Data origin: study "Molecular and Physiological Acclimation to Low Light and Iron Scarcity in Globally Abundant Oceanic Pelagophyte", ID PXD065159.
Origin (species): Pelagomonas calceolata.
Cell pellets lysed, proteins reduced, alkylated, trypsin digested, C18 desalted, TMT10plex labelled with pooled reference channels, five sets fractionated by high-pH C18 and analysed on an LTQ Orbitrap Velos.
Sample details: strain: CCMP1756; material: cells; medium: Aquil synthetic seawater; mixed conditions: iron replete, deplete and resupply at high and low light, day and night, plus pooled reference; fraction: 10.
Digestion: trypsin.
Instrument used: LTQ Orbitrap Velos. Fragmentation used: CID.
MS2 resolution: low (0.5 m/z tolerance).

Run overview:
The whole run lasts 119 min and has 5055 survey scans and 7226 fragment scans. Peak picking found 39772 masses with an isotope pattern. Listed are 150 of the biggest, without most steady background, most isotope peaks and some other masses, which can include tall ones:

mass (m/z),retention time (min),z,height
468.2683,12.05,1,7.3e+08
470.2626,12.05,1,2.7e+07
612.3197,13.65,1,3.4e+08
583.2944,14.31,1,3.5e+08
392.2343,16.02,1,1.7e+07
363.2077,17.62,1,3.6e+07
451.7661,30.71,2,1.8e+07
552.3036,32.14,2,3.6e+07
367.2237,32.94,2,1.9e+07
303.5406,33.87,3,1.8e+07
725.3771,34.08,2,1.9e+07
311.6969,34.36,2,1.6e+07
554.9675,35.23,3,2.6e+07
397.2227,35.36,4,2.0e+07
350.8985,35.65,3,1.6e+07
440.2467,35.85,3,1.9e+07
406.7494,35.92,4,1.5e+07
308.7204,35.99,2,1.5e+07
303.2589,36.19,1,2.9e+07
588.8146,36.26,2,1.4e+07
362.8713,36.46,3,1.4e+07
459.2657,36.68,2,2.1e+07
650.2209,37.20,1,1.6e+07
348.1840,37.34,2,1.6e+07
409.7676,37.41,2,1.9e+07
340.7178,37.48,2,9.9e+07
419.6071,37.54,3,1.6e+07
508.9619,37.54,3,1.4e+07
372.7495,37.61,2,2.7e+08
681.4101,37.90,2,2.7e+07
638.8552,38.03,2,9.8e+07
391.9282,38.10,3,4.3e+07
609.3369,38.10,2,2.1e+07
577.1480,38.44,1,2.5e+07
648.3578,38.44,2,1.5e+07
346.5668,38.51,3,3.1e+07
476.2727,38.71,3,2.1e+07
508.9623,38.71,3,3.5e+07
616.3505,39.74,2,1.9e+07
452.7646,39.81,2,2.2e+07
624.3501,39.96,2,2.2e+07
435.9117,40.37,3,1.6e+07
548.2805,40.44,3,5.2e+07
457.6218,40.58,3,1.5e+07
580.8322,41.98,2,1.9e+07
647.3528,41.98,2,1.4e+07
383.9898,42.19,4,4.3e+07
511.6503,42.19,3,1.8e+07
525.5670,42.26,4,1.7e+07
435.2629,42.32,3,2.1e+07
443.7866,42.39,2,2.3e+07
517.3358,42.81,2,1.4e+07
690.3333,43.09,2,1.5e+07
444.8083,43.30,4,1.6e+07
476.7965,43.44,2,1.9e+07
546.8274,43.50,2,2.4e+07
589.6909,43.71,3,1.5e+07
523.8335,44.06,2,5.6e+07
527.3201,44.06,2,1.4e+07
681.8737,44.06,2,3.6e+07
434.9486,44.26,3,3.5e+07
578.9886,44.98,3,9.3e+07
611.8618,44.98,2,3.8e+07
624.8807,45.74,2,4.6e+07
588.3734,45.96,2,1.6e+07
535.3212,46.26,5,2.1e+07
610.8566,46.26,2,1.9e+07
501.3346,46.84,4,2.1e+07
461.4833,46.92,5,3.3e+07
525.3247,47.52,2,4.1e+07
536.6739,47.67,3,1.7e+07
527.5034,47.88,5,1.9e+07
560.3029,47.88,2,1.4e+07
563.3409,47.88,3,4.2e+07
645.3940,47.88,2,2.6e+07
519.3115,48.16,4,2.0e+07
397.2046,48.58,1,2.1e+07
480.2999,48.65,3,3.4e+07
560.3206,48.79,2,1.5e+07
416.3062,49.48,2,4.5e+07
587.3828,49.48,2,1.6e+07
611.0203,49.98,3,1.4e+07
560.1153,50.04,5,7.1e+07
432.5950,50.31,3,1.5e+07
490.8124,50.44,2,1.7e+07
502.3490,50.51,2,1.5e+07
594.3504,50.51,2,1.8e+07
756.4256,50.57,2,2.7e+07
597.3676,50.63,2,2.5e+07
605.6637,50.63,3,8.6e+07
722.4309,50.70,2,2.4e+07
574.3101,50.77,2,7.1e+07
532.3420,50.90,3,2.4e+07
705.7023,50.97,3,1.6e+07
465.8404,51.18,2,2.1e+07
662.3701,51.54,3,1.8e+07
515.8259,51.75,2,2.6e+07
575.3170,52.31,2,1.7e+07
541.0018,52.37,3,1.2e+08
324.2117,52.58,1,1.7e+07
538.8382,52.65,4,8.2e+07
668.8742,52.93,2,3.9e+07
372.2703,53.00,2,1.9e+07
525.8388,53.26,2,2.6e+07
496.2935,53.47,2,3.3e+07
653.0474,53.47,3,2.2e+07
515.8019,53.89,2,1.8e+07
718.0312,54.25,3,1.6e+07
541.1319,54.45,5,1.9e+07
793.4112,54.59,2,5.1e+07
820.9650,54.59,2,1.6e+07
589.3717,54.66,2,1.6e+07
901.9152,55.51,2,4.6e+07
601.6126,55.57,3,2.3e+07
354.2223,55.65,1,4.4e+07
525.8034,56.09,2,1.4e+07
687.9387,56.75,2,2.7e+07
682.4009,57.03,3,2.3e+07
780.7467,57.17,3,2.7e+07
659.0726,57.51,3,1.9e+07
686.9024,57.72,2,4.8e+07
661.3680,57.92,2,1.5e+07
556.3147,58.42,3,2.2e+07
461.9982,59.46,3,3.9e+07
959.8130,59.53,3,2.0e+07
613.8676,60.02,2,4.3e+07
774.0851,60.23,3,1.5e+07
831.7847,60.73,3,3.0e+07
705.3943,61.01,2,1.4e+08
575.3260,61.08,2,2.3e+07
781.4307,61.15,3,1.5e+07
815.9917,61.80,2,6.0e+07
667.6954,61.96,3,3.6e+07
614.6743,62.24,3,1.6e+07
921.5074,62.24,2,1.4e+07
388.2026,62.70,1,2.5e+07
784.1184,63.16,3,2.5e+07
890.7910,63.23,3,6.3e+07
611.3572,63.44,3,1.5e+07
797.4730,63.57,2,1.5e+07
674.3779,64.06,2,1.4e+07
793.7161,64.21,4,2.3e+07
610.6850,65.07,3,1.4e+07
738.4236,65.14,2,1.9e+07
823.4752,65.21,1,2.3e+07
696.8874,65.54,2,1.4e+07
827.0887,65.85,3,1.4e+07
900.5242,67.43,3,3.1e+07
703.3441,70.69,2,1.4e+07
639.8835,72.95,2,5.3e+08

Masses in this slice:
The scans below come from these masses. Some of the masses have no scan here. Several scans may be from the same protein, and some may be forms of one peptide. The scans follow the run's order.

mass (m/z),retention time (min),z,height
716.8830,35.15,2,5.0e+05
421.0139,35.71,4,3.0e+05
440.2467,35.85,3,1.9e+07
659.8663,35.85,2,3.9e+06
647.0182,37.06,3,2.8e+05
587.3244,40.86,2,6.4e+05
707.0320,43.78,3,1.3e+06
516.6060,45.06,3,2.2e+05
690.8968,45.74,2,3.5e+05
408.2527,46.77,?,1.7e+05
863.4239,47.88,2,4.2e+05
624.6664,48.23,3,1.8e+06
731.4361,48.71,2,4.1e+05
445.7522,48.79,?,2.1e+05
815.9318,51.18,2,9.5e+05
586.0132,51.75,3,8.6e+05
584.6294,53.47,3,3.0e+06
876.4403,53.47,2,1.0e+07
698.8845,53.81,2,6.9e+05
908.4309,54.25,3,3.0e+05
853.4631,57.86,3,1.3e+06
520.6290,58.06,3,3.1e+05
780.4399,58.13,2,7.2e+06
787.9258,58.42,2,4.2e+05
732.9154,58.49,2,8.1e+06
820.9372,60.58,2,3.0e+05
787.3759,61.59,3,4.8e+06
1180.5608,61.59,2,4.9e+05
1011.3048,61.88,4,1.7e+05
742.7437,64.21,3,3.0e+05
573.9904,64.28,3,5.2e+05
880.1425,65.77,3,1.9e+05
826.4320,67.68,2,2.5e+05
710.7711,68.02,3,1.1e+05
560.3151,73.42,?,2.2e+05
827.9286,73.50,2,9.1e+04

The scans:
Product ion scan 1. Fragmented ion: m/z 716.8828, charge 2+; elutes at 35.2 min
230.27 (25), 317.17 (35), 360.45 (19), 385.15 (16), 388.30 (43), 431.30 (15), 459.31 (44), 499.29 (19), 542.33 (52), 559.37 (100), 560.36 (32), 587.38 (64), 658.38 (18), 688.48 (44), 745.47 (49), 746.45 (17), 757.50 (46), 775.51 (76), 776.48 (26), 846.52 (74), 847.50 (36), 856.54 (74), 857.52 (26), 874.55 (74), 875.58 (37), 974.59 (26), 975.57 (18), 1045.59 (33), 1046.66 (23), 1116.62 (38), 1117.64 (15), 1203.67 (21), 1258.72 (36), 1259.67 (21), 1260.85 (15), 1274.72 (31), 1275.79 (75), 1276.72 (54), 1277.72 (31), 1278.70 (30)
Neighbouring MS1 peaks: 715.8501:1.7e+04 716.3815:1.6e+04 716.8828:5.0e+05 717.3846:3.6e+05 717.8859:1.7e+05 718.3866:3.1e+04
Assignments: 559.37 is y5, 658.38 is y6, 745.47 is y7, 846.52 is y8, 974.59 is y9, 1045.59 is y10, 1116.62 is y11, 317.17 is b1, 388.30 is b2, 459.31 is b3, 587.38 is b4, 688.48 is b5, 775.51 is b6, 874.55 is b7, 1258.72 is b11, 542.33 is y5-NH3, 757.50 is b6-H2O, 856.54 is b7-H2O, 360.45 is a2, 431.30 is a3, 560.36 is y5 iso1, 746.45 is y7 iso1, 776.48 is b6 iso1, 847.50 is y8 iso1, 875.58 is b7 iso1, 975.57 is y9 iso1, 1046.66 is y10 iso1, 1117.64 is y11 iso1, 1259.67 is b11 iso1
Ranking: {"(+229.16)-SAAQTSVPSAER": "very high"}

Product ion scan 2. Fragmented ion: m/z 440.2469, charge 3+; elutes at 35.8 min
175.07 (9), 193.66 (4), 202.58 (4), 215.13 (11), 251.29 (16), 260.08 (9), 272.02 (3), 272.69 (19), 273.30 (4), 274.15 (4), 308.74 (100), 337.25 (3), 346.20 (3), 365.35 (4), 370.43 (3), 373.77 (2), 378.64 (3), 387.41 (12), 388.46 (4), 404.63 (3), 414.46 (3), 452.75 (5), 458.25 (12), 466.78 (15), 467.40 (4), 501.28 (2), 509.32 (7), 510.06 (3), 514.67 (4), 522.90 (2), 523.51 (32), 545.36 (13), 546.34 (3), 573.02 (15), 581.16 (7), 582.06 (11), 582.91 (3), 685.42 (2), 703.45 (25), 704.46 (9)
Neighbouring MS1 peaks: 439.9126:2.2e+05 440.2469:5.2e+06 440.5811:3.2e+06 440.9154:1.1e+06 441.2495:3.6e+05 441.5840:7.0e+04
Assignments: 175.07 is y1, 387.41 is y3, 458.25 is y4, 545.36 is y5, 273.30 is y5++, 703.45 is y7, 193.66 is b1++, 501.28 is b2, 251.29 is b2++, 308.74 is b3++, 337.25 is b4++, 466.78 is b7++, 523.51 is b8++, 573.02 is b9++, 685.42 is y7-H2O, 388.46 is y3 iso1, 546.34 is y5 iso1, 704.46 is y7 iso1
Ranking: {"(+229.16)-RDDGTSALVR": "very high"}

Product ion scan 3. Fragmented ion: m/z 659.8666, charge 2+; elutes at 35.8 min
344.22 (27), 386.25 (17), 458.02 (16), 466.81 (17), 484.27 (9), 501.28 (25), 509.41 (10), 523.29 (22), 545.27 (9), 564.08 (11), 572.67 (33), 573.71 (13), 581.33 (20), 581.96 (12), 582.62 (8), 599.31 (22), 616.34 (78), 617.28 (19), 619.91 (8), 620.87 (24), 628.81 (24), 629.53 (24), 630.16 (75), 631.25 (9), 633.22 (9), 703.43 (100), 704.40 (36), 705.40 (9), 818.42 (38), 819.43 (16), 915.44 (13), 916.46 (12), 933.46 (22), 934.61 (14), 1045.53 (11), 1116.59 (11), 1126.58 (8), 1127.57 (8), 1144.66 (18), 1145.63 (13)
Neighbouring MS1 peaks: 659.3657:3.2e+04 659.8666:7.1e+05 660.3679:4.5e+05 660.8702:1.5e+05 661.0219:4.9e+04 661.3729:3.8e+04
The same neutral mass as scan 2, at another charge and at about the same time. Recurring here: that scan's b2, b8++, b9++, y5 and y7.
Assignments: 545.27 is y5, 703.43 is y7, 818.42 is y8, 933.46 is y9, 386.25 is b1, 501.28 is b2, 616.34 is b3, 1045.53 is b8, 523.29 is b8++, 1144.66 is b9, 572.67 is b9++, 484.27 is b2-NH3, 599.31 is b3-NH3, 1126.58 is b9-H2O, 1127.57 is b9-NH3, 1116.59 is a9, 915.44 is b7-NH3 or y9-H2O, 617.28 is b3 iso1, 704.40 is y7 iso1, 819.43 is y8 iso1, 934.61 is y9 iso1, 1145.63 is b9 iso1
Ranking: {"(+229.16)-RDDGTSALVR": "very high"}

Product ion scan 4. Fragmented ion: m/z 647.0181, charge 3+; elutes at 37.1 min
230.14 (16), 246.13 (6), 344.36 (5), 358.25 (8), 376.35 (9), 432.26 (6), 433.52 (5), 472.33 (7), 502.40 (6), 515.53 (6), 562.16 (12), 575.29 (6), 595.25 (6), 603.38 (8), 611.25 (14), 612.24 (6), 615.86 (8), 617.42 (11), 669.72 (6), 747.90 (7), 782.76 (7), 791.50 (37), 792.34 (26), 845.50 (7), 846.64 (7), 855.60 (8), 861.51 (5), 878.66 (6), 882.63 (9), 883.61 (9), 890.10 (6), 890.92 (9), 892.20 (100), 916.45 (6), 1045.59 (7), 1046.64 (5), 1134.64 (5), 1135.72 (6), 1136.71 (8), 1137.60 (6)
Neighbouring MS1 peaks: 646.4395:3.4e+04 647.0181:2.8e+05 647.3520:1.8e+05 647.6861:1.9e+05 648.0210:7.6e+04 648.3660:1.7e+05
Assignments: 376.35 is y1, 747.90 is y13++, 358.25 is b1, 502.40 is b3, 603.38 is b4, 1134.64 is b11, 845.50 is y5-NH3, 791.50 is b6 or y14++
Ranking: {"(+229.16)-QSGTSTGSAAGC(+57.02)LRK(+229.16)": "moderate"}

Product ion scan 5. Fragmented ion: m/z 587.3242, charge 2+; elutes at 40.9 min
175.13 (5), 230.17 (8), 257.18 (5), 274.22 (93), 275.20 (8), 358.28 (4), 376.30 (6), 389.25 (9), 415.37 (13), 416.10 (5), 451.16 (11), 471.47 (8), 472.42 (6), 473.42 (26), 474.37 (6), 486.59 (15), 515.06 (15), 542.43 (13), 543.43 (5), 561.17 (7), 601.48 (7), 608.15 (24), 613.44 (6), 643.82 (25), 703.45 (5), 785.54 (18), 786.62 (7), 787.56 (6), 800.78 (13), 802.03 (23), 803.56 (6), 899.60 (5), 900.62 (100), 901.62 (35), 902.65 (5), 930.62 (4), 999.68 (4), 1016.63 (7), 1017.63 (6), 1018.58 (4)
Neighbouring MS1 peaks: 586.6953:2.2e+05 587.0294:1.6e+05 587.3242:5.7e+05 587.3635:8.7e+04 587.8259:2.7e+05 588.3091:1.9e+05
Assignments: 175.13 is y1, 274.22 is y2, 389.25 is y3, 703.45 is y7, 358.28 is b2, 471.47 is b3, 542.43 is b4, 613.44 is b5, 785.54 is b7, 900.62 is b8, 999.68 is b9, 257.18 is y2-NH3, 786.62 is b7 iso1, 901.62 is b8 iso1
Ranking: {"(+229.16)-GALAAGDDVR": "very high"}

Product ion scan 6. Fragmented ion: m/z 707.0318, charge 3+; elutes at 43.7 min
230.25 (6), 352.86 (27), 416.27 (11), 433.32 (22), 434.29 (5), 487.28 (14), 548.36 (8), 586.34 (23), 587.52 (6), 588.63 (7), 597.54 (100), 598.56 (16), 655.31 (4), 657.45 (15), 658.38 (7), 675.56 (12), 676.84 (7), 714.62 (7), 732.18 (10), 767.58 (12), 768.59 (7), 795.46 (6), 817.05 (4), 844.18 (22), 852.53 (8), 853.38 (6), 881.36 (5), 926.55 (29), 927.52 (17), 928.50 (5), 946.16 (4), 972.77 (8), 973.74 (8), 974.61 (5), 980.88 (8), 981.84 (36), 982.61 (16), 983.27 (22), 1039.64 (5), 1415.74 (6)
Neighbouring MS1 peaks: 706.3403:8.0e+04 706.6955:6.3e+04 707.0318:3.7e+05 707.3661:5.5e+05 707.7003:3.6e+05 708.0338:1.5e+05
Assignments: 433.32 is y2, 548.36 is y3, 352.86 is y4++, 597.54 is y8++, 655.31 is y9++, 732.18 is y11++, 767.58 is y12++, 817.05 is y13++, 852.53 is y14++, 416.27 is b2, 487.28 is b3, 586.34 is b4, 657.45 is b5, 714.62 is b6, 926.55 is b8, 1039.64 is b9, 1415.74 is b12, 844.18 is b14++ or y14-NH3++, 434.29 is y2 iso1, 587.52 is b4 iso1, 658.38 is b5 iso1, 927.52 is b8 iso1
Ranking: {"(+229.16)-GEAVAGPDLC(+57.02)TDRDGK(+229.16)": "very high"}

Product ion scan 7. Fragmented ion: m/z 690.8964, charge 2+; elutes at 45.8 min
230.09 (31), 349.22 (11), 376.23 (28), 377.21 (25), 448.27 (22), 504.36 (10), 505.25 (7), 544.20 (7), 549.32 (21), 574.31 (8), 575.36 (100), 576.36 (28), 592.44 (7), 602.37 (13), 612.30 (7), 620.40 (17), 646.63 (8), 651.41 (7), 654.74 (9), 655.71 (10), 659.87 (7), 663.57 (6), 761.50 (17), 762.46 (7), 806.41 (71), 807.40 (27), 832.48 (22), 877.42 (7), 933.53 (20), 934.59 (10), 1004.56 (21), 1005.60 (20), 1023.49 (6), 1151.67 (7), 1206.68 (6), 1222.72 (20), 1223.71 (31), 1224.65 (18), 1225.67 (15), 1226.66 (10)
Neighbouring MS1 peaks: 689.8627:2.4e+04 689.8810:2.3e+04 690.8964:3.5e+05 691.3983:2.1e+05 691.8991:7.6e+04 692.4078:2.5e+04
Assignments: 376.23 is y1, 504.36 is y2, 575.36 is y3, 761.50 is y5, 832.48 is y6, 933.53 is y7, 1004.56 is y8, 377.21 is b1, 448.27 is b2, 549.32 is b3, 620.40 is b4, 806.41 is b6, 877.42 is b7, 602.37 is b4-H2O, 349.22 is a1, 592.44 is a4, 576.36 is y3 iso1, 762.46 is y5 iso1, 807.40 is b6 iso1, 934.59 is y7 iso1
Ranking: {"(+229.16)-FATAADAQK(+229.16)": "very high"}

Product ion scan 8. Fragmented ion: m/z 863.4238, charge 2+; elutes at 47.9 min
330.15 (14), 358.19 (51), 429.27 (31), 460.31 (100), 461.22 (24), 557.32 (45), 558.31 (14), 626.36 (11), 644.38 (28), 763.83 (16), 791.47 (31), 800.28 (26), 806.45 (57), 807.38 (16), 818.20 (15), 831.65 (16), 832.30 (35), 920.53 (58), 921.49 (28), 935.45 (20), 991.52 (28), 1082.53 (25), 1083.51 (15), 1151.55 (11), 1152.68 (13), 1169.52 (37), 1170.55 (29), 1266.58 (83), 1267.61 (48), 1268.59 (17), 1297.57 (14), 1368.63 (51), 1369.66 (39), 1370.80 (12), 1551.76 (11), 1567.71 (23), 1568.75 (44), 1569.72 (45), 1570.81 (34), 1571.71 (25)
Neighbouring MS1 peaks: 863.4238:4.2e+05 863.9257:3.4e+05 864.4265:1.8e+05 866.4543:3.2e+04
Assignments: 460.31 is y4, 806.45 is y7, 935.45 is y8, 1082.53 is y9, 1169.52 is y10, 1297.57 is y11, 1368.63 is y12, 358.19 is b1, 429.27 is b2, 557.32 is b3, 644.38 is b4, 791.47 is b5, 920.53 is b6, 991.52 is b7, 1151.55 is b8, 1266.58 is b9, 1551.76 is b12, 626.36 is b4-H2O, 330.15 is a1, 461.22 is y4 iso1, 807.38 is y7 iso1, 921.49 is b6 iso1, 1083.51 is y9 iso1, 1170.55 is y10 iso1, 1267.61 is b9 iso1, 1369.66 is y12 iso1
Ranking: {"(+229.16)-QAQSFEAC(+57.02)DATLR": "very high"}

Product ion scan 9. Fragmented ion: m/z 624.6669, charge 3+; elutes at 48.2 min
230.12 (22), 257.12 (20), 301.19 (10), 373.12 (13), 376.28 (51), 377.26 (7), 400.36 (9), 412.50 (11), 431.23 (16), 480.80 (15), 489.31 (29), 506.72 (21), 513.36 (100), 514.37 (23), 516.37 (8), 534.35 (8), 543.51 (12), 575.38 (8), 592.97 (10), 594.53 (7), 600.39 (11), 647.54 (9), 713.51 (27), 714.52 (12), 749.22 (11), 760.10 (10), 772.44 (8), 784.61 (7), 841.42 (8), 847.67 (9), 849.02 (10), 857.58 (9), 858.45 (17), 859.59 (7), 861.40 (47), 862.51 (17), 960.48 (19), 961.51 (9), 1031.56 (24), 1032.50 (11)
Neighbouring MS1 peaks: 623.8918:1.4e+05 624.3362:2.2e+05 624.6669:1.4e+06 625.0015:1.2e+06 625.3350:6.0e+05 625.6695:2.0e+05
Assignments: 376.28 is y1, 513.36 is y2, 713.51 is y4, 841.42 is y5, 772.44 is y11++, 489.31 is b2, 861.40 is b5, 431.23 is b5++, 960.48 is b6, 480.80 is b6++, 1031.56 is b7, 516.37 is b7++, 749.22 is b11++, 594.53 is y3-H2O, 301.19 is a1, 377.26 is y1 iso1, 514.37 is y2 iso1, 714.52 is y4 iso1, 862.51 is b5 iso1, 961.51 is b6 iso1, 1032.50 is b7 iso1
Ranking: {"(+229.16)-VC(+57.02)PC(+57.02)DVAQTVHK(+229.16)": "very high"}

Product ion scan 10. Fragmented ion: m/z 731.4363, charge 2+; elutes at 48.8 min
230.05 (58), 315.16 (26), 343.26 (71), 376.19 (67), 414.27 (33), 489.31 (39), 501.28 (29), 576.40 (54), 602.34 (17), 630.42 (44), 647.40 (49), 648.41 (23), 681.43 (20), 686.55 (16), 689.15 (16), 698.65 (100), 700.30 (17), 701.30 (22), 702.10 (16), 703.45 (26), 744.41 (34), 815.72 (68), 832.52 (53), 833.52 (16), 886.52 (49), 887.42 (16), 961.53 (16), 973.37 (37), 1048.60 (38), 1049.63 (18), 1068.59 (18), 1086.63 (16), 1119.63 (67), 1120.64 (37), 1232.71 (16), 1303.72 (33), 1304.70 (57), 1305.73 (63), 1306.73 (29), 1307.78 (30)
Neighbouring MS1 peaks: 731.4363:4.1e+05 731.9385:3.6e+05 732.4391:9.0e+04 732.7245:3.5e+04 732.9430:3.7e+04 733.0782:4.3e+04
Assignments: 376.19 is y1, 489.31 is y2, 576.40 is y3, 647.40 is y4, 832.52 is y6, 961.53 is y7, 1048.60 is y8, 1119.63 is y9, 343.26 is b1, 414.27 is b2, 501.28 is b3, 630.42 is b4, 744.41 is b5, 886.52 is b7, 973.37 is b8, 1086.63 is b9, 1068.59 is b9-H2O, 315.16 is a1, 602.34 is a4, 648.41 is y4 iso1, 833.52 is y6 iso1, 887.42 is b7 iso1, 1049.63 is y8 iso1, 1120.64 is y9 iso1
Ranking: {"(+229.16)-IASENAASLK(+229.16)": "very high"}

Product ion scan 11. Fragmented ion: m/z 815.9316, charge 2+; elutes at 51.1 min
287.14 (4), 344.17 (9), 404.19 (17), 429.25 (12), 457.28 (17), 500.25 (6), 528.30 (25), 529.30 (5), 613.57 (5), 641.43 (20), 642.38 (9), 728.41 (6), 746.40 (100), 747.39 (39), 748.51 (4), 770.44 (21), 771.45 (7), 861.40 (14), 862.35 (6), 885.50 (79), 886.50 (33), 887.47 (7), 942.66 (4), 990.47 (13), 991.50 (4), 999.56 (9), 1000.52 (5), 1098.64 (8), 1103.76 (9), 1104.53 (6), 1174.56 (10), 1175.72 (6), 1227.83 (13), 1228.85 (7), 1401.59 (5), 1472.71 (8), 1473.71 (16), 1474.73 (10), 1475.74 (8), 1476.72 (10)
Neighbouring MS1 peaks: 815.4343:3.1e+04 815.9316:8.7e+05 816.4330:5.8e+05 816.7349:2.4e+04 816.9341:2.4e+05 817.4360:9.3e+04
Assignments: 404.19 is y4, 746.40 is y8, 861.40 is y9, 990.47 is y10, 1174.56 is y12, 287.14 is b1, 344.17 is b2, 457.28 is b3, 528.30 is b4, 641.43 is b5, 770.44 is b6, 885.50 is b7, 942.66 is b8, 999.56 is b9, 1098.64 is b10, 1227.83 is b11, 728.41 is y8-H2O, 429.25 is a3, 613.57 is a5, 529.30 is b4 iso1, 642.38 is b5 iso1, 747.39 is y8 iso1, 771.45 is b6 iso1, 862.35 is y9 iso1, 886.50 is b7 iso1, 991.50 is y10 iso1, 1000.52 is b9 iso1, 1175.72 is y12 iso1, 1228.85 is b11 iso1
Ranking: {"(+229.16)-GGLALEDGGVEAASR": "very high"}

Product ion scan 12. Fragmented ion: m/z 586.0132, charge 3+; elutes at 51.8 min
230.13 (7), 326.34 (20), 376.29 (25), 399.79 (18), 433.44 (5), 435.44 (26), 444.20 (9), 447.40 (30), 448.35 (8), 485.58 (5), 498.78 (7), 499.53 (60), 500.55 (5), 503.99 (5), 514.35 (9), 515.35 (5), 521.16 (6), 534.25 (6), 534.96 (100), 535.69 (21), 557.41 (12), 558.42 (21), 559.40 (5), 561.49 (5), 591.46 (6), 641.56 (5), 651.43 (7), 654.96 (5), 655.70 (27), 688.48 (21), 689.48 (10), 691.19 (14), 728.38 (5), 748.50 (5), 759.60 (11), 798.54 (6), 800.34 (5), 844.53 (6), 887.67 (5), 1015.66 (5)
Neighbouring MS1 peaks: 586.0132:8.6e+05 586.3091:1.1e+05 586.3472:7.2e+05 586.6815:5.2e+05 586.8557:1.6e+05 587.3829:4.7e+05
Assignments: 376.29 is y1, 447.40 is y2, 688.48 is y4, 759.60 is y5, 887.67 is y6, 444.20 is y6++, 728.38 is y12++, 514.35 is b4, 651.43 is b5, 326.34 is b5++, 798.54 is b6, 399.79 is b6++, 435.44 is b7++, 499.53 is b8++, 534.96 is b9++, 591.46 is b10++, 655.70 is b11++, 691.19 is b12++, 557.41 is y3-H2O, 558.42 is y3-NH3, 448.35 is y2 iso1, 559.40 is y3-NH3 iso1, 689.48 is y4 iso1
Ranking: {"(+229.16)-AAAAHFAQAIQAK(+229.16)": "very high"}

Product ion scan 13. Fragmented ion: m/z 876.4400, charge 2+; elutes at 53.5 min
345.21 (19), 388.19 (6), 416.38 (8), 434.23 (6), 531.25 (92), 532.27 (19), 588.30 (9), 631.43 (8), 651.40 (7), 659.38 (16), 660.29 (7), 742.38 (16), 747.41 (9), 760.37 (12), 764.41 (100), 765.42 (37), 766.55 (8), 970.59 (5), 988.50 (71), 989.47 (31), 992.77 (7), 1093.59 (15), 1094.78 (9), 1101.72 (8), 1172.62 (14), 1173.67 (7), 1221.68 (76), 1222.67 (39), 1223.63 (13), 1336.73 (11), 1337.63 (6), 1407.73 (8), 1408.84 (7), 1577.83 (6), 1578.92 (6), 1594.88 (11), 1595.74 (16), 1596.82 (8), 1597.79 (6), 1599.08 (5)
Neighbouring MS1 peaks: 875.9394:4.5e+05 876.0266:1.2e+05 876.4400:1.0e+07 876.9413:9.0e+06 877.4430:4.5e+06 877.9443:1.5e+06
Assignments: 651.40 is y6, 764.41 is y7, 1093.59 is y10, 1221.68 is y12, 1336.73 is y13, 1407.73 is y14, 345.21 is b1, 416.38 is b2, 531.25 is b3, 588.30 is b4, 659.38 is b5, 760.37 is b6, 988.50 is b8, 1101.72 is b9, 1172.62 is b10, 1577.83 is b14, 747.41 is y7-NH3, 742.38 is b6-H2O, 970.59 is b8-H2O, 388.19 is a2, 631.43 is a5, 532.27 is b3 iso1, 660.29 is b5 iso1, 765.42 is y7 iso1, 989.47 is b8 iso1, 1094.78 is y10 iso1, 1173.67 is b10 iso1, 1222.67 is y12 iso1, 1337.63 is y13 iso1, 1408.84 is y14 iso1, 1578.92 is b14 iso1
Ranking: {"(+229.16)-DADGATIDLAYGANR": "very high"}

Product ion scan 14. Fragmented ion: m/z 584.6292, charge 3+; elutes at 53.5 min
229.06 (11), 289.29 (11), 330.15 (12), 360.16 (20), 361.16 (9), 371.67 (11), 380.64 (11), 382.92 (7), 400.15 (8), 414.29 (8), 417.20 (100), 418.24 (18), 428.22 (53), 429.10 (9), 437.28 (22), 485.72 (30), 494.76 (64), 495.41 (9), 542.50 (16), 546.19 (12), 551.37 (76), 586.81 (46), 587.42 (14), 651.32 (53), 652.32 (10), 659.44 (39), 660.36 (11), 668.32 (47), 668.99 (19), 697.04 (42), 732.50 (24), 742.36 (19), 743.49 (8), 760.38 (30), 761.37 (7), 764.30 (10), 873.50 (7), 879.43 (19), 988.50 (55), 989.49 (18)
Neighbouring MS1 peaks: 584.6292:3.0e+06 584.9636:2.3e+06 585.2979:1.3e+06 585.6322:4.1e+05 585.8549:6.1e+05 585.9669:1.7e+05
Same neutral mass as scan 13, in a different charge state and at about the same time. Recurring here: scan 13's b6, b8, y6 and y7.
Assignments: 289.29 is y2, 360.16 is y3, 417.20 is y4, 651.32 is y6, 764.30 is y7, 382.92 is y7++, 879.43 is y8, 668.99 is y13++, 760.38 is b6, 380.64 is b6++, 873.50 is b7, 437.28 is b7++, 988.50 is b8, 494.76 is b8++, 551.37 is b9++, 586.81 is b10++, 668.32 is b11++, 697.04 is b12++, 732.50 is b13++, 400.15 is y4-NH3, 742.36 is b6-H2O, 428.22 is b7-H2O++, 485.72 is b8-H2O++, 542.50 is b9-H2O++, 659.44 is b11-H2O++ or b5, 418.24 is y4 iso1, 652.32 is y6 iso1, 743.49 is b6-H2O iso1, 761.37 is b6 iso1, 989.49 is b8 iso1
Ranking: {"(+229.16)-DADGATIDLAYGANR": "very high"}

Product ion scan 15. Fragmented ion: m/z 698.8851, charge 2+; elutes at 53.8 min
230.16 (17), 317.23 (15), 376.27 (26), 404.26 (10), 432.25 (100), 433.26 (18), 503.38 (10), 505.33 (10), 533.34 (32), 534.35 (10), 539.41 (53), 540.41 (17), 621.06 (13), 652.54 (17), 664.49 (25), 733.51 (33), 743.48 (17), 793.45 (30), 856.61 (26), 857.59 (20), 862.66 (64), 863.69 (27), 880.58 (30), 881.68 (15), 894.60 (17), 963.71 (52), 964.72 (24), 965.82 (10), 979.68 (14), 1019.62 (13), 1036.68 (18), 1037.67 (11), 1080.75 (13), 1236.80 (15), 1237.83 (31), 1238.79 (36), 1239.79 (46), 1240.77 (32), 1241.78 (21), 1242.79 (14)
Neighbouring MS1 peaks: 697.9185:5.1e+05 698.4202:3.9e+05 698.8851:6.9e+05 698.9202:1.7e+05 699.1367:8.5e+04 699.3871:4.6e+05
Assignments: 664.49 is y6, 793.45 is y7, 894.60 is y8, 1080.75 is y10, 317.23 is b1, 404.26 is b2, 503.38 is b3, 733.51 is b5, 880.58 is b6, 979.68 is b7, 1036.68 is b8, 376.27 is a2, 881.68 is b6 iso1, 1037.67 is b8 iso1
Ranking: {"(+229.16)-SSVTEFVGVSR": "very high"}

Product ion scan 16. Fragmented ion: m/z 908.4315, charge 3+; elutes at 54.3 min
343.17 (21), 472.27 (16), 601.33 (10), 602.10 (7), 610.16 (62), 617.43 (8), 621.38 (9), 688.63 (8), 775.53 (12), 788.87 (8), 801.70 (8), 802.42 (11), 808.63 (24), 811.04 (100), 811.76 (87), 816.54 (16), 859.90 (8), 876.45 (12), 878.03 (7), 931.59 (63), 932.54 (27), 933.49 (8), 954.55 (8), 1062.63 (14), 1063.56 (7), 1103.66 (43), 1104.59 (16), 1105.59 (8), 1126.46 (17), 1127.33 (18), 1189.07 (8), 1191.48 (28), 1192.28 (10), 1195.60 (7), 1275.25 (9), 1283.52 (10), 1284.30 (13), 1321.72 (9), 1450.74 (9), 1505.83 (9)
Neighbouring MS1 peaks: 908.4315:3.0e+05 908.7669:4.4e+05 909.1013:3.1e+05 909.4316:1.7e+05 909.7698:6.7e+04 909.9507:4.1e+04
Assignments: 343.17 is y3, 472.27 is y4, 601.33 is y5, 1062.63 is y9, 610.16 is y10++, 811.04 is y13++, 954.55 is y16++, 617.43 is b4, 688.63 is b5, 816.54 is b6, 1103.66 is b9, 1505.83 is b12, 1126.46 is b18++, 1191.48 is b19++, 1275.25 is b21++, 931.59 is b7 or b15++, 1063.56 is y9 iso1
Ranking: {"(+229.16)-TQGTAQN(+0.98)GDWTDRSLNFEEPAR": "high"}

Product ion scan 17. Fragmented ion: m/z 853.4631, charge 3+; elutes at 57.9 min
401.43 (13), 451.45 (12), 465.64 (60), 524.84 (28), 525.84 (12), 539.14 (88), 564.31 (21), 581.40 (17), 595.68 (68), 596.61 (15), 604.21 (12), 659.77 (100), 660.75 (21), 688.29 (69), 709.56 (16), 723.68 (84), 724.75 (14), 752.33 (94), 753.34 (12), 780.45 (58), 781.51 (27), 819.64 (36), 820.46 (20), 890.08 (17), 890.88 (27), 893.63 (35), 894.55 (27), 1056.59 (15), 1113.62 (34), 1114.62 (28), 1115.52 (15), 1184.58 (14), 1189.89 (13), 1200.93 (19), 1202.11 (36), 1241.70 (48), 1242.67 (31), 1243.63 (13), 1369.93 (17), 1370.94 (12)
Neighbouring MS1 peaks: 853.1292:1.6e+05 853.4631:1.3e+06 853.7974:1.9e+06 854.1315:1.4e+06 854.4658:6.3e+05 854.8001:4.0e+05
Assignments: 564.31 is y5, 780.45 is y7, 893.63 is y8, 1056.59 is y9, 1113.62 is y10, 1184.58 is y11, 1241.70 is y12, 401.43 is b3++, 465.64 is b4++, 539.14 is b5++, 1189.89 is b6, 595.68 is b6++, 659.77 is b7++, 688.29 is b8++, 723.68 is b9++, 752.33 is b10++, 890.08 is b12++, 781.51 is y7 iso1, 1242.67 is y12 iso1
Ranking: {"(+229.16)-TK(+229.16)IQFIQGAGYISETGC(+57.02)AR": "very high"}

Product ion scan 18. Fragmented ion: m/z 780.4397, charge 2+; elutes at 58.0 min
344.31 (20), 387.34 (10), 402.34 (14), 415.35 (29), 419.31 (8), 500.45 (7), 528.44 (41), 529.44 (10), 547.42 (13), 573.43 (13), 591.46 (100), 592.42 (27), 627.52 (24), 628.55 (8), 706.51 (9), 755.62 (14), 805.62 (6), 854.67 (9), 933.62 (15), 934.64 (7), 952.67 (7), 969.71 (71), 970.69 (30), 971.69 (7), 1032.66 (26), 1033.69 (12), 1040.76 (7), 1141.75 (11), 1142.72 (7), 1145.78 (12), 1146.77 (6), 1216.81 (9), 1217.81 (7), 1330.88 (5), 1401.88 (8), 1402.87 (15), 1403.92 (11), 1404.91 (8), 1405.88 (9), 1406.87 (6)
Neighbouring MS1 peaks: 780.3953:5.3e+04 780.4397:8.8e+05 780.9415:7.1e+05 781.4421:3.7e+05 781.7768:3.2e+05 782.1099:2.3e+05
Assignments: 419.31 is y3, 591.46 is y5, 706.51 is y6, 805.62 is y7, 933.62 is y8, 1032.66 is y9, 1145.78 is y10, 1216.81 is y11, 344.31 is b1, 415.35 is b2, 528.44 is b3, 627.52 is b4, 755.62 is b5, 854.67 is b6, 969.71 is b7, 1040.76 is b8, 1141.75 is b9, 402.34 is y3-NH3, 952.67 is b7-NH3, 387.34 is a2, 500.45 is a3, 573.43 is y5-H2O or y10++, 529.44 is b3 iso1, 592.42 is y5 iso1, 628.55 is b4 iso1, 934.64 is y8 iso1, 970.69 is b7 iso1, 1033.69 is y9 iso1, 1142.72 is b9 iso1, 1146.77 is y10 iso1, 1217.81 is y11 iso1
Ranking: {"(+229.16)-NAIVQVDATPFR": "very high"}

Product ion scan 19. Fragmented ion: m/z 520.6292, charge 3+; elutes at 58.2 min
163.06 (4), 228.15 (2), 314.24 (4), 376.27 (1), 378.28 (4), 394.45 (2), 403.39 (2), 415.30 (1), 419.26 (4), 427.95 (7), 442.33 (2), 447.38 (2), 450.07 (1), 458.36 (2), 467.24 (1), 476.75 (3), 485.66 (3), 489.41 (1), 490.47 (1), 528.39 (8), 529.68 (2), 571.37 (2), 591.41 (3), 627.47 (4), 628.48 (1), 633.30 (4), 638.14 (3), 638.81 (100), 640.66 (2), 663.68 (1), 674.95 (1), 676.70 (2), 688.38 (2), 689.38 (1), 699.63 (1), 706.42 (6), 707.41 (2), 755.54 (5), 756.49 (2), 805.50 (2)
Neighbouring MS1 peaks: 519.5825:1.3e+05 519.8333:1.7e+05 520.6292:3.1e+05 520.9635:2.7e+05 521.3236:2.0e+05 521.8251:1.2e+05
Same neutral mass as scan 18, in a different charge state and at about the same time. Recurring here: scan 18's b3, b4, b5, y3, y5, y6 and y7.
Assignments: 419.26 is y3, 591.41 is y5, 706.42 is y6, 805.50 is y7, 403.39 is y7++, 528.39 is b3, 627.47 is b4, 755.54 is b5, 427.95 is b6++, 571.37 is b9++, 688.38 is y6-H2O, 628.48 is b4 iso1, 707.41 is y6 iso1, 756.49 is b5 iso1
Ranking: {"(+229.16)-NAIVQVDATPFR": "very high"}

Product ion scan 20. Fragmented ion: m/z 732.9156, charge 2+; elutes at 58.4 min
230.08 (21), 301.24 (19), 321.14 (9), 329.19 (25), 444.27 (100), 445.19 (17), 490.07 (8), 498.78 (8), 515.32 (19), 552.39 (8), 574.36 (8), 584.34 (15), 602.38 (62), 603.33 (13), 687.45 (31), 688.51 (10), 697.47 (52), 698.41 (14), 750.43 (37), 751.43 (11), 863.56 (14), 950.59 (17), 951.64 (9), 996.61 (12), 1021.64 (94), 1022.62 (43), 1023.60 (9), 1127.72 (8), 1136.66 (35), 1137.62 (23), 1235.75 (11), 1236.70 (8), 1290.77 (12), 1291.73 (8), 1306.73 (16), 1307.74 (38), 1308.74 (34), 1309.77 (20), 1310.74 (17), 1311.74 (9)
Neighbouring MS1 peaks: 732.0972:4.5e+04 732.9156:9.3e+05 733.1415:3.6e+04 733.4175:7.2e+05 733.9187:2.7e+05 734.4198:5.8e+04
Assignments: 552.39 is y4, 750.43 is y6, 863.56 is y7, 950.59 is y8, 1021.64 is y9, 1136.66 is y10, 329.19 is b1, 444.27 is b2, 515.32 is b3, 602.38 is b4, 1127.72 is b9, 1290.77 is b10, 321.14 is y2-NH3, 584.34 is b4-H2O, 697.47 is b5-H2O, 996.61 is b8-H2O, 301.24 is a1, 574.36 is a4, 445.19 is b2 iso1, 603.33 is b4 iso1, 698.41 is b5-H2O iso1, 751.43 is y6 iso1, 951.64 is y8 iso1, 1022.62 is y9 iso1, 1137.62 is y10 iso1, 1291.73 is b10 iso1
Ranking: {"(+229.16)-VDASLPTTLYR": "very high"}

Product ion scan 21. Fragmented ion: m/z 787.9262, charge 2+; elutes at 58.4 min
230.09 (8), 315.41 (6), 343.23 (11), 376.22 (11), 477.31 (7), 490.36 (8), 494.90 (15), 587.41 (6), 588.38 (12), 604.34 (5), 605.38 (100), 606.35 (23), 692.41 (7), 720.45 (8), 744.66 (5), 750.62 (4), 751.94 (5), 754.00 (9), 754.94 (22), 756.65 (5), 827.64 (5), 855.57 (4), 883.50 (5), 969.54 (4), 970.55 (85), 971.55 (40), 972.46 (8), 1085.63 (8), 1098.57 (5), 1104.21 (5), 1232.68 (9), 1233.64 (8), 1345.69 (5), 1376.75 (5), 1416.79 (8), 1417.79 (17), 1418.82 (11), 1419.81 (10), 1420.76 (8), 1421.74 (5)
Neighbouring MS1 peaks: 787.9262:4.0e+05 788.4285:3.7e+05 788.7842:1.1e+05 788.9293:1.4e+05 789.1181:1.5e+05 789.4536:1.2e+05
Assignments: 376.22 is y1, 477.31 is y2, 720.45 is y4, 883.50 is y5, 970.55 is y6, 1085.63 is y7, 1232.68 is y8, 343.23 is b1, 490.36 is b2, 692.41 is b4, 855.57 is b5, 1098.57 is b7, 315.41 is a1, 588.38 is y3-NH3 or b3-NH3, 605.38 is y3 or b3, 971.55 is y6 iso1, 1233.64 is y8 iso1
Ranking: {"(+229.16)-LFDSYDQTK(+229.16)": "very high"}

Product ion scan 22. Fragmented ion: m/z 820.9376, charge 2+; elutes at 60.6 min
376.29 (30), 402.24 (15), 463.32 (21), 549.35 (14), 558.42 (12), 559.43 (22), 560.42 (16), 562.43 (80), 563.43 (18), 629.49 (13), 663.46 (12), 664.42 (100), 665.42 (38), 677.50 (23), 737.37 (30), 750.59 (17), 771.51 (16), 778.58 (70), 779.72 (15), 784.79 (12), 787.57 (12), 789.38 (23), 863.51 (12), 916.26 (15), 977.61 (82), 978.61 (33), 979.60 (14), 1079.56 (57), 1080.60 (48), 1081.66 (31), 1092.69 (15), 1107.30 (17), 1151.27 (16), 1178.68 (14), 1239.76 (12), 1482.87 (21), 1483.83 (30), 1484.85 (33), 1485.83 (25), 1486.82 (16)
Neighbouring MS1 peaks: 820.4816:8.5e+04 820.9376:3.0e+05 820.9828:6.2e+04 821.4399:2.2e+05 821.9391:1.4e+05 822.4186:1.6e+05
Assignments: 376.29 is y1, 463.32 is y2, 562.43 is y3, 677.50 is y4, 863.51 is y5, 977.61 is y6, 1092.69 is y7, 1239.76 is y8, 402.24 is b2, 549.35 is b3, 664.42 is b4, 778.58 is b5, 1079.56 is b7, 1178.68 is b8, 563.43 is y3 iso1, 665.42 is b4 iso1, 779.72 is b5 iso1, 978.61 is y6 iso1, 1080.60 is b7 iso1
Ranking: {"(+229.16)-TAFDNWDVSK(+229.16)": "very high"}

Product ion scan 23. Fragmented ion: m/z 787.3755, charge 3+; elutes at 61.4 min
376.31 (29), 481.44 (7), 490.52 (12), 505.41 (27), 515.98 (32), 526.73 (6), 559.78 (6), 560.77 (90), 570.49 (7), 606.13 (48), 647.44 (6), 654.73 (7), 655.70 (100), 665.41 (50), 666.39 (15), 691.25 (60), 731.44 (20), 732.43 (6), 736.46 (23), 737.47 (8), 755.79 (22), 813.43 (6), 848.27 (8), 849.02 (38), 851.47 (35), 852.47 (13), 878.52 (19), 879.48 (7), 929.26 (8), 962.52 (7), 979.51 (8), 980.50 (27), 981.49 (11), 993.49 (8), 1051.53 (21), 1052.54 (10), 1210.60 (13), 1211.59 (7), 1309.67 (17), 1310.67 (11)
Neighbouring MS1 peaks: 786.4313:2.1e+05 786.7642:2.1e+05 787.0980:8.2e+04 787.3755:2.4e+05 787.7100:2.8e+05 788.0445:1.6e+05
Assignments: 376.31 is y1, 505.41 is y2, 665.41 is y3, 736.46 is y4, 851.47 is y5, 980.50 is y6, 1051.53 is y7, 731.44 is b5, 878.52 is b6, 979.51 is b7, 570.49 is b8++, 1210.60 is b9, 606.13 is b9++, 1309.67 is b10, 655.70 is b10++, 755.79 is b12++, 848.27 is b14++, 647.44 is y3-H2O, 962.52 is y6-H2O, 691.25 is y10++ or b11++, 666.39 is y3 iso1, 732.43 is b5 iso1, 737.47 is y4 iso1, 852.47 is y5 iso1, 879.48 is b6 iso1, 981.49 is y6 iso1, 1052.54 is y7 iso1, 1211.59 is b9 iso1, 1310.67 is b10 iso1
Ranking: {"(+229.16)-TADDVFTC(+57.02)AVAEDAC(+57.02)EK(+229.16)": "very high"}

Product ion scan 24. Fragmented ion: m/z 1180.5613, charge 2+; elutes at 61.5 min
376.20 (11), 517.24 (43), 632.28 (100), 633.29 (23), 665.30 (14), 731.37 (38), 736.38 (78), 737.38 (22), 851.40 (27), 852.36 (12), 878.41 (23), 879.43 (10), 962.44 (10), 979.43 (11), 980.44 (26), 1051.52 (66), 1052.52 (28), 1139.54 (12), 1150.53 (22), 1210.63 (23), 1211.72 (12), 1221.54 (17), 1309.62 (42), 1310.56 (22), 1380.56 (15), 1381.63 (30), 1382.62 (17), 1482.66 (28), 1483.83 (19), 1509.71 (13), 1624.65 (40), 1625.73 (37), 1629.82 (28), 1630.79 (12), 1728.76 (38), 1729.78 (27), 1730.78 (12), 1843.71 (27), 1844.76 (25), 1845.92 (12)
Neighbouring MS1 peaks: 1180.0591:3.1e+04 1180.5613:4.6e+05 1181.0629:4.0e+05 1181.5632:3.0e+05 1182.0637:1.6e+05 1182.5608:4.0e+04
Same neutral mass as scan 23, in a different charge state and at about the same time. The peaks in common include scan 23's b9, b10, y1, y3, y4, y5, y6 and y7.
Assignments: 376.20 is y1, 665.30 is y3, 736.38 is y4, 851.40 is y5, 980.44 is y6, 1051.52 is y7, 1150.53 is y8, 1221.54 is y9, 1381.63 is y10, 1482.66 is y11, 1629.82 is y12, 1728.76 is y13, 1843.71 is y14, 517.24 is b3, 632.28 is b4, 731.37 is b5, 878.41 is b6, 979.43 is b7, 1139.54 is b8, 1210.63 is b9, 1309.62 is b10, 1380.56 is b11, 1509.71 is b12, 1624.65 is b13, 962.44 is y6-H2O or b7-NH3, 633.29 is b4 iso1, 737.38 is y4 iso1, 852.36 is y5 iso1, 879.43 is b6 iso1, 1052.52 is y7 iso1, 1211.72 is b9 iso1, 1310.56 is b10 iso1, 1382.62 is y10 iso1, 1483.83 is y11 iso1, 1625.73 is b13 iso1, 1630.79 is y12 iso1, 1729.78 is y13 iso1, 1844.76 is y14 iso1
Ranking: {"(+229.16)-TADDVFTC(+57.02)AVAEDAC(+57.02)EK(+229.16)": "very high"}

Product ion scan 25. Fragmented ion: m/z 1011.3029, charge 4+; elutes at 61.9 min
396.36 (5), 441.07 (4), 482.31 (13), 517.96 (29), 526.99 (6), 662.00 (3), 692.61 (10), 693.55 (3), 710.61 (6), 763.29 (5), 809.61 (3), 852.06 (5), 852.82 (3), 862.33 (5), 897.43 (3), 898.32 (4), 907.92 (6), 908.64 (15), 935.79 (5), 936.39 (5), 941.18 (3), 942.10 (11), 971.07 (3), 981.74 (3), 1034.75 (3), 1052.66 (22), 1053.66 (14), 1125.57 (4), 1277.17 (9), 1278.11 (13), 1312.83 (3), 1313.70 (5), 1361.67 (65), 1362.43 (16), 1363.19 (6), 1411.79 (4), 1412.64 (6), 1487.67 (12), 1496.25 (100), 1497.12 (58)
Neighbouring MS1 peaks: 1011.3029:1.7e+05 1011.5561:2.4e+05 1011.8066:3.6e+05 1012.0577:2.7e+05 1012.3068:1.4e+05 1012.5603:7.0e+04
Assignments: 897.43 is y15++, 971.07 is y16++, 1277.17 is y23++, 852.06 is y23+++, 1312.83 is y24++, 1361.67 is y25++, 907.92 is y25+++, 1411.79 is y26++, 1496.25 is y28++, 809.61 is b7, 981.74 is b9, 1052.66 is b10, 1053.66 is b10 iso1
Ranking: {"(+229.16)-AAGPPSVATAPATPAPASTAANFAPTPK(+229.16)PDSVEAALIR": "high"}

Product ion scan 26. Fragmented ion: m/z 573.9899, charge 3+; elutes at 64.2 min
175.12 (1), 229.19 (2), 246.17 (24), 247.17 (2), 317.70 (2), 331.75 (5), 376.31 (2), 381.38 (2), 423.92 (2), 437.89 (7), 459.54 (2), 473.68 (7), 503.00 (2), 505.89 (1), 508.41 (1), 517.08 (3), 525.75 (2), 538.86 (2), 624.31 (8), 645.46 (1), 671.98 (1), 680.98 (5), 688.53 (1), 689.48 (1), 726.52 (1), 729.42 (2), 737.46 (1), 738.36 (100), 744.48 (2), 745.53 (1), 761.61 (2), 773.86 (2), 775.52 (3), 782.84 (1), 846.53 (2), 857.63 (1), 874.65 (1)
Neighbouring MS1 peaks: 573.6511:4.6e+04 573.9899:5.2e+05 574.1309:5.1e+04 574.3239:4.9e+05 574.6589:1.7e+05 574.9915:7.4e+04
Assignments: 246.17 is y2, 775.52 is y7, 846.53 is y8, 423.92 is y8++, 331.75 is b3++, 761.61 is b4, 381.38 is b4++, 437.89 is b5++, 473.68 is b6++, 517.08 is b7++, 624.31 is b9++, 738.36 is b11++, 744.48 is b4-NH3, 745.53 is b4-NH3 iso1
Ranking: {"(+229.16)-RFEVLASDVLDAR": "very high"}

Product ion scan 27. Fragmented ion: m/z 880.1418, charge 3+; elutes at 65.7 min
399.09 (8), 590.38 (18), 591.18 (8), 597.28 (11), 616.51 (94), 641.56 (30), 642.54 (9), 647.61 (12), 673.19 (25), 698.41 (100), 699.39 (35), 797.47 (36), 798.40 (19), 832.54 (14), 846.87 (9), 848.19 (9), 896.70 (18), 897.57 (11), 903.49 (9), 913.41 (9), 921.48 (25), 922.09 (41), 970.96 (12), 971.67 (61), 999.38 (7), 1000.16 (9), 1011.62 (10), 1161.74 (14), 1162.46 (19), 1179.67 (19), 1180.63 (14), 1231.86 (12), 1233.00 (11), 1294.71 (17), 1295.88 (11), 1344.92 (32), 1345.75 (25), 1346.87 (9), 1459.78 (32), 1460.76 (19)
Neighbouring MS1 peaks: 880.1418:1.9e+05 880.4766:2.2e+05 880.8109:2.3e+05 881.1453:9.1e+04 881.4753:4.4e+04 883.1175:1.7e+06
Assignments: 641.56 is y6, 698.41 is y7, 797.47 is y8, 896.70 is y9, 1011.62 is y10, 1179.67 is y12, 590.38 is y12++, 1294.71 is y13, 647.61 is b4, 832.54 is b7, 903.49 is b8, 1231.86 is b11, 616.51 is b11++, 1344.92 is b12, 673.19 is b12++, 1459.78 is b13, 921.48 is b17++, 970.96 is b18++, 999.38 is b19++, 1161.74 is b22++ or y12-H2O, 642.54 is y6 iso1, 699.39 is y7 iso1, 798.40 is y8 iso1, 897.57 is y9 iso1, 1180.63 is y12 iso1, 1295.88 is y13 iso1, 1345.75 is b12 iso1, 1460.76 is b13 iso1
Ranking: {"(+229.16)-AFAQGGAATNLIDPADVVGPQVAAR": "high"}

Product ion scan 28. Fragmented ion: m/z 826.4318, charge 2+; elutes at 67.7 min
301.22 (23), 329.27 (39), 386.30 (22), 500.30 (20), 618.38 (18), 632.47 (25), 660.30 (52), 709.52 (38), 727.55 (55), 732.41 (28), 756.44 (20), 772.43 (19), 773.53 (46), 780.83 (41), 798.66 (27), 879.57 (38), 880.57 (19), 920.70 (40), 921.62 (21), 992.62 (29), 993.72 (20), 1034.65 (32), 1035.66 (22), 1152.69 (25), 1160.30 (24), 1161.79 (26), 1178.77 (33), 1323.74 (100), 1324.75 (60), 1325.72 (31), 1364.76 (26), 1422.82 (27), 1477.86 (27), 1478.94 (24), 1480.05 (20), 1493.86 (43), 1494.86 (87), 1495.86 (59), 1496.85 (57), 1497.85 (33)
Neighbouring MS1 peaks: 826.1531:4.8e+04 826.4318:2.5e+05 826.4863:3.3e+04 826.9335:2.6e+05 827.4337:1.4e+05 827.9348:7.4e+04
Assignments: 618.38 is y5, 732.41 is y6, 879.57 is y7, 992.62 is y8, 1152.69 is y9, 1323.74 is y11, 329.27 is b1, 386.30 is b2, 500.30 is b3, 660.30 is b4, 773.53 is b5, 920.70 is b6, 1034.65 is b7, 1178.77 is b9, 1364.76 is b10, 1477.86 is b11, 756.44 is b5-NH3, 301.22 is a1, 632.47 is a4, 880.57 is y7 iso1, 921.62 is b6 iso1, 993.72 is y8 iso1, 1035.66 is b7 iso1, 1324.75 is y11 iso1, 1478.94 is b11 iso1
Ranking: {"(+229.16)-VGNC(+57.02)IFNSGWLR": "very high"}

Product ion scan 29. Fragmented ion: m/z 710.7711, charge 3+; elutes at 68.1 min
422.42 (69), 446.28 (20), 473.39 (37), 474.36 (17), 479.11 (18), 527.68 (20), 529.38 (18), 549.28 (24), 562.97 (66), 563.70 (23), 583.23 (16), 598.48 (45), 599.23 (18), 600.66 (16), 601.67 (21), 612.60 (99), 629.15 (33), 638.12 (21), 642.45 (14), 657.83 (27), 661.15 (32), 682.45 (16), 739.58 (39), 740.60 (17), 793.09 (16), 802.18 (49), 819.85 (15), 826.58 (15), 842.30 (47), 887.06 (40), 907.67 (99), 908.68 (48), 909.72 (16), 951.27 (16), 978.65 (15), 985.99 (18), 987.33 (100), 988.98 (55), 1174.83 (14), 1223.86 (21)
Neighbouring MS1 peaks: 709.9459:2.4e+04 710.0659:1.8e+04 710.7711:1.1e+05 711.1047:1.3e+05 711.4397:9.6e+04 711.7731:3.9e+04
Assignments: 529.38 is y5, 642.45 is y6, 739.58 is y7, 907.67 is y9, 1174.83 is y12, 422.42 is b6++, 479.11 is b7++, 527.68 is b8++, 562.97 is b9++, 1223.86 is b10, 612.60 is b10++, 661.15 is b11++, 978.65 is b18++, 826.58 is b6-NH3, 842.30 is b15-H2O++, 740.60 is y7 iso1, 908.68 is y9 iso1
Ranking: {"(+229.16)-ASALRDLPAVPAPLVALAR": "very high"}

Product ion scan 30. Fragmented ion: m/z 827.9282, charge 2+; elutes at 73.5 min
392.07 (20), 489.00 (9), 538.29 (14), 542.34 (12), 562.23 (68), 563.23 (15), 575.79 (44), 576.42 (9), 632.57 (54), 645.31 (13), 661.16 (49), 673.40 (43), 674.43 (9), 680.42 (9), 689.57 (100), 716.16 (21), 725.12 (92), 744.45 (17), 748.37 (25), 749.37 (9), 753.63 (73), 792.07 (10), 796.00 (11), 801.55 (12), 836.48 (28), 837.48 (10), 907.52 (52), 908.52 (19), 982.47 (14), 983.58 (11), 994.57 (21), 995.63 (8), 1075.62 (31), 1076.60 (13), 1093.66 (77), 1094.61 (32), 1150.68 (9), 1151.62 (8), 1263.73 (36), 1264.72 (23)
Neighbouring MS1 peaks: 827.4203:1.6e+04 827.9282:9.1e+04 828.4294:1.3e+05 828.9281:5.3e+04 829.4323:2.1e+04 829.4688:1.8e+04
Assignments: 392.07 is y5, 562.23 is y7, 661.16 is y8, 748.37 is y9, 982.47 is y11, 673.40 is b4, 836.48 is b5, 907.52 is b6, 994.57 is b7, 1093.66 is b8, 1150.68 is b9, 1263.73 is b10, 542.34 is b3-H2O, 1075.62 is b8-H2O, 645.31 is a4, 563.23 is y7 iso1, 674.43 is b4 iso1, 749.37 is y9 iso1, 837.48 is b5 iso1, 908.52 is b6 iso1, 983.58 is y11 iso1, 995.63 is b7 iso1, 1094.61 is b8 iso1, 1264.72 is b10 iso1
Ranking: {"(+229.16)-MQALYASVGLGGAGM": "very high"}

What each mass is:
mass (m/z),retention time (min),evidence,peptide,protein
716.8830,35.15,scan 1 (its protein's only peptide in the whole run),(+229.16)-SAAQTSVPSAER,Inositol polyphosphate-related phosphatase domain-containing protein (A0A7S3ZSH2) (rests on one peptide)
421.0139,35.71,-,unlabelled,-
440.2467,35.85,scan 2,(+229.16)-RDDGTSALVR,Uncharacterized protein (A0A8J2SX54)
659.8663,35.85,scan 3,(+229.16)-RDDGTSALVR,Uncharacterized protein (A0A8J2SX54)
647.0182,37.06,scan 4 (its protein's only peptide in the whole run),(+229.16)-QSGTSTGSAAGC(+57.02)LRK(+229.16) (uncertain),"Uncharacterized protein (A0A8J2WY22), if the peptide is right (rests on one peptide)"
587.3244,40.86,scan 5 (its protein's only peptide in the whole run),(+229.16)-GALAAGDDVR,Uncharacterized protein (A0A8J2SP64) (rests on one peptide)
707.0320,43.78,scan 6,(+229.16)-GEAVAGPDLC(+57.02)TDRDGK(+229.16),Uncharacterized protein (A0A8J2SX54)
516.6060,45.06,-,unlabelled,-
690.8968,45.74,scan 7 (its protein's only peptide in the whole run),(+229.16)-FATAADAQK(+229.16),RRM domain-containing protein (A0A8J2T114) (rests on one peptide)
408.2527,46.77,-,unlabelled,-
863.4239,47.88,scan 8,(+229.16)-QAQSFEAC(+57.02)DATLR,COP9 signalosome complex subunit 4 (A0A8J2SNR5)
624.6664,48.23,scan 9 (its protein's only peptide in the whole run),(+229.16)-VC(+57.02)PC(+57.02)DVAQTVHK(+229.16),Triosephosphate isomerase (A0A6S8WGI4) (rests on one peptide)
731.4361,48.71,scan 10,(+229.16)-IASENAASLK(+229.16),N-acetyltransferase domain-containing protein (A0A8J2STV1)
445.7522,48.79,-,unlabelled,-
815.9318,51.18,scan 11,(+229.16)-GGLALEDGGVEAASR,Peptidase S74 domain-containing protein (A0A8J2SS31)
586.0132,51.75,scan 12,(+229.16)-AAAAHFAQAIQAK(+229.16),COP9 signalosome complex subunit 4 (A0A8J2SNR5)
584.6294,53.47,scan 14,(+229.16)-DADGATIDLAYGANR,Uncharacterized protein (A0A8J2SX54)
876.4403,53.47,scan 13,(+229.16)-DADGATIDLAYGANR,Uncharacterized protein (A0A8J2SX54)
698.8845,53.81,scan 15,(+229.16)-SSVTEFVGVSR,Peptidase S74 domain-containing protein (A0A8J2SS31)
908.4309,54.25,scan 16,(+229.16)-TQGTAQN(+0.98)GDWTDRSLNFEEPAR,Uncharacterized protein (A0A8J2SX54)
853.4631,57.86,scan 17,(+229.16)-TK(+229.16)IQFIQGAGYISETGC(+57.02)AR,Uncharacterized protein (A0A8J2SX54)
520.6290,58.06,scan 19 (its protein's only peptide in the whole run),(+229.16)-NAIVQVDATPFR,40S ribosomal protein S8 (A0A8J2SGD0) (rests on one peptide)
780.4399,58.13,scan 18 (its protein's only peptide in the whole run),(+229.16)-NAIVQVDATPFR,40S ribosomal protein S8 (A0A8J2SGD0) (rests on one peptide)
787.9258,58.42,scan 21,(+229.16)-LFDSYDQTK(+229.16),Uncharacterized protein (A0A8J2SMB4)
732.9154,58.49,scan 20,(+229.16)-VDASLPTTLYR,Uncharacterized protein (A0A8J2SX54)
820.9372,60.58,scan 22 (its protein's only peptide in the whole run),(+229.16)-TAFDNWDVSK(+229.16),EF-hand domain-containing protein (A0A7S4A0G0) (rests on one peptide)
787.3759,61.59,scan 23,(+229.16)-TADDVFTC(+57.02)AVAEDAC(+57.02)EK(+229.16),Uncharacterized protein (A0A8J2SX54)
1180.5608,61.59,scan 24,(+229.16)-TADDVFTC(+57.02)AVAEDAC(+57.02)EK(+229.16),Uncharacterized protein (A0A8J2SX54)
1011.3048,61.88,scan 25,(+229.16)-AAGPPSVATAPATPAPASTAANFAPTPK(+229.16)PDSVEAALIR,Uncharacterized protein (A0A8J2SMB4)
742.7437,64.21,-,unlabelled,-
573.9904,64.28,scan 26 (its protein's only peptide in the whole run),(+229.16)-RFEVLASDVLDAR,"Histone-lysine N-methyltransferase, H3 lysine-79 specific (A0A7S4ED92) (rests on one peptide)"
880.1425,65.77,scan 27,(+229.16)-AFAQGGAATNLIDPADVVGPQVAAR,N-acetyltransferase domain-containing protein (A0A8J2STV1)
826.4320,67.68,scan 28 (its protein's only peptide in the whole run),(+229.16)-VGNC(+57.02)IFNSGWLR,Uncharacterized protein (A0A8J2SP60) (rests on one peptide)
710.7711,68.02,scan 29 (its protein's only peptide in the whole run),(+229.16)-ASALRDLPAVPAPLVALAR,Uncharacterized protein (A0A8J2WUQ3) (rests on one peptide)
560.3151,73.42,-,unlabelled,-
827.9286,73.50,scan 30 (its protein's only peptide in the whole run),(+229.16)-MQALYASVGLGGAGM,Nucleoid-associated protein (A0A8J2SZN7) (rests on one peptide)

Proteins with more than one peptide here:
- Scans 2, 3, 6, 13, 14, 16, 17, 20, 23 and 24: 7 peptides of Uncharacterized protein (PECAL_5P24030, A0A8J2SX54). These scans cover residues 77-93, 624-633, 927-967, 1045-1055, 1169-1184 and 2449-2463 of its 2474 residues.
- Scans 8 and 12: 2 peptides of COP9 signalosome complex subunit 4 (PECAL_4P10270, A0A8J2SNR5). These scans cover residues 55-67 and 87-99 of its 398 residues.
- Scans 10 and 27: 2 peptides of N-acetyltransferase domain-containing protein (PECAL_6P17590, A0A8J2STV1). These scans cover residues 143-152 and 246-270 of its 680 residues.
- Scans 11 and 15: 2 peptides of Peptidase S74 domain-containing protein (PECAL_3P26060, A0A8J2SS31). These scans cover residues 467-481 and 668-678 of its 1137 residues.
- Scans 21 and 25: 2 peptides of Uncharacterized protein (PECAL_5P02910, A0A8J2SMB4). These scans cover residues 84-130 of its 234 residues.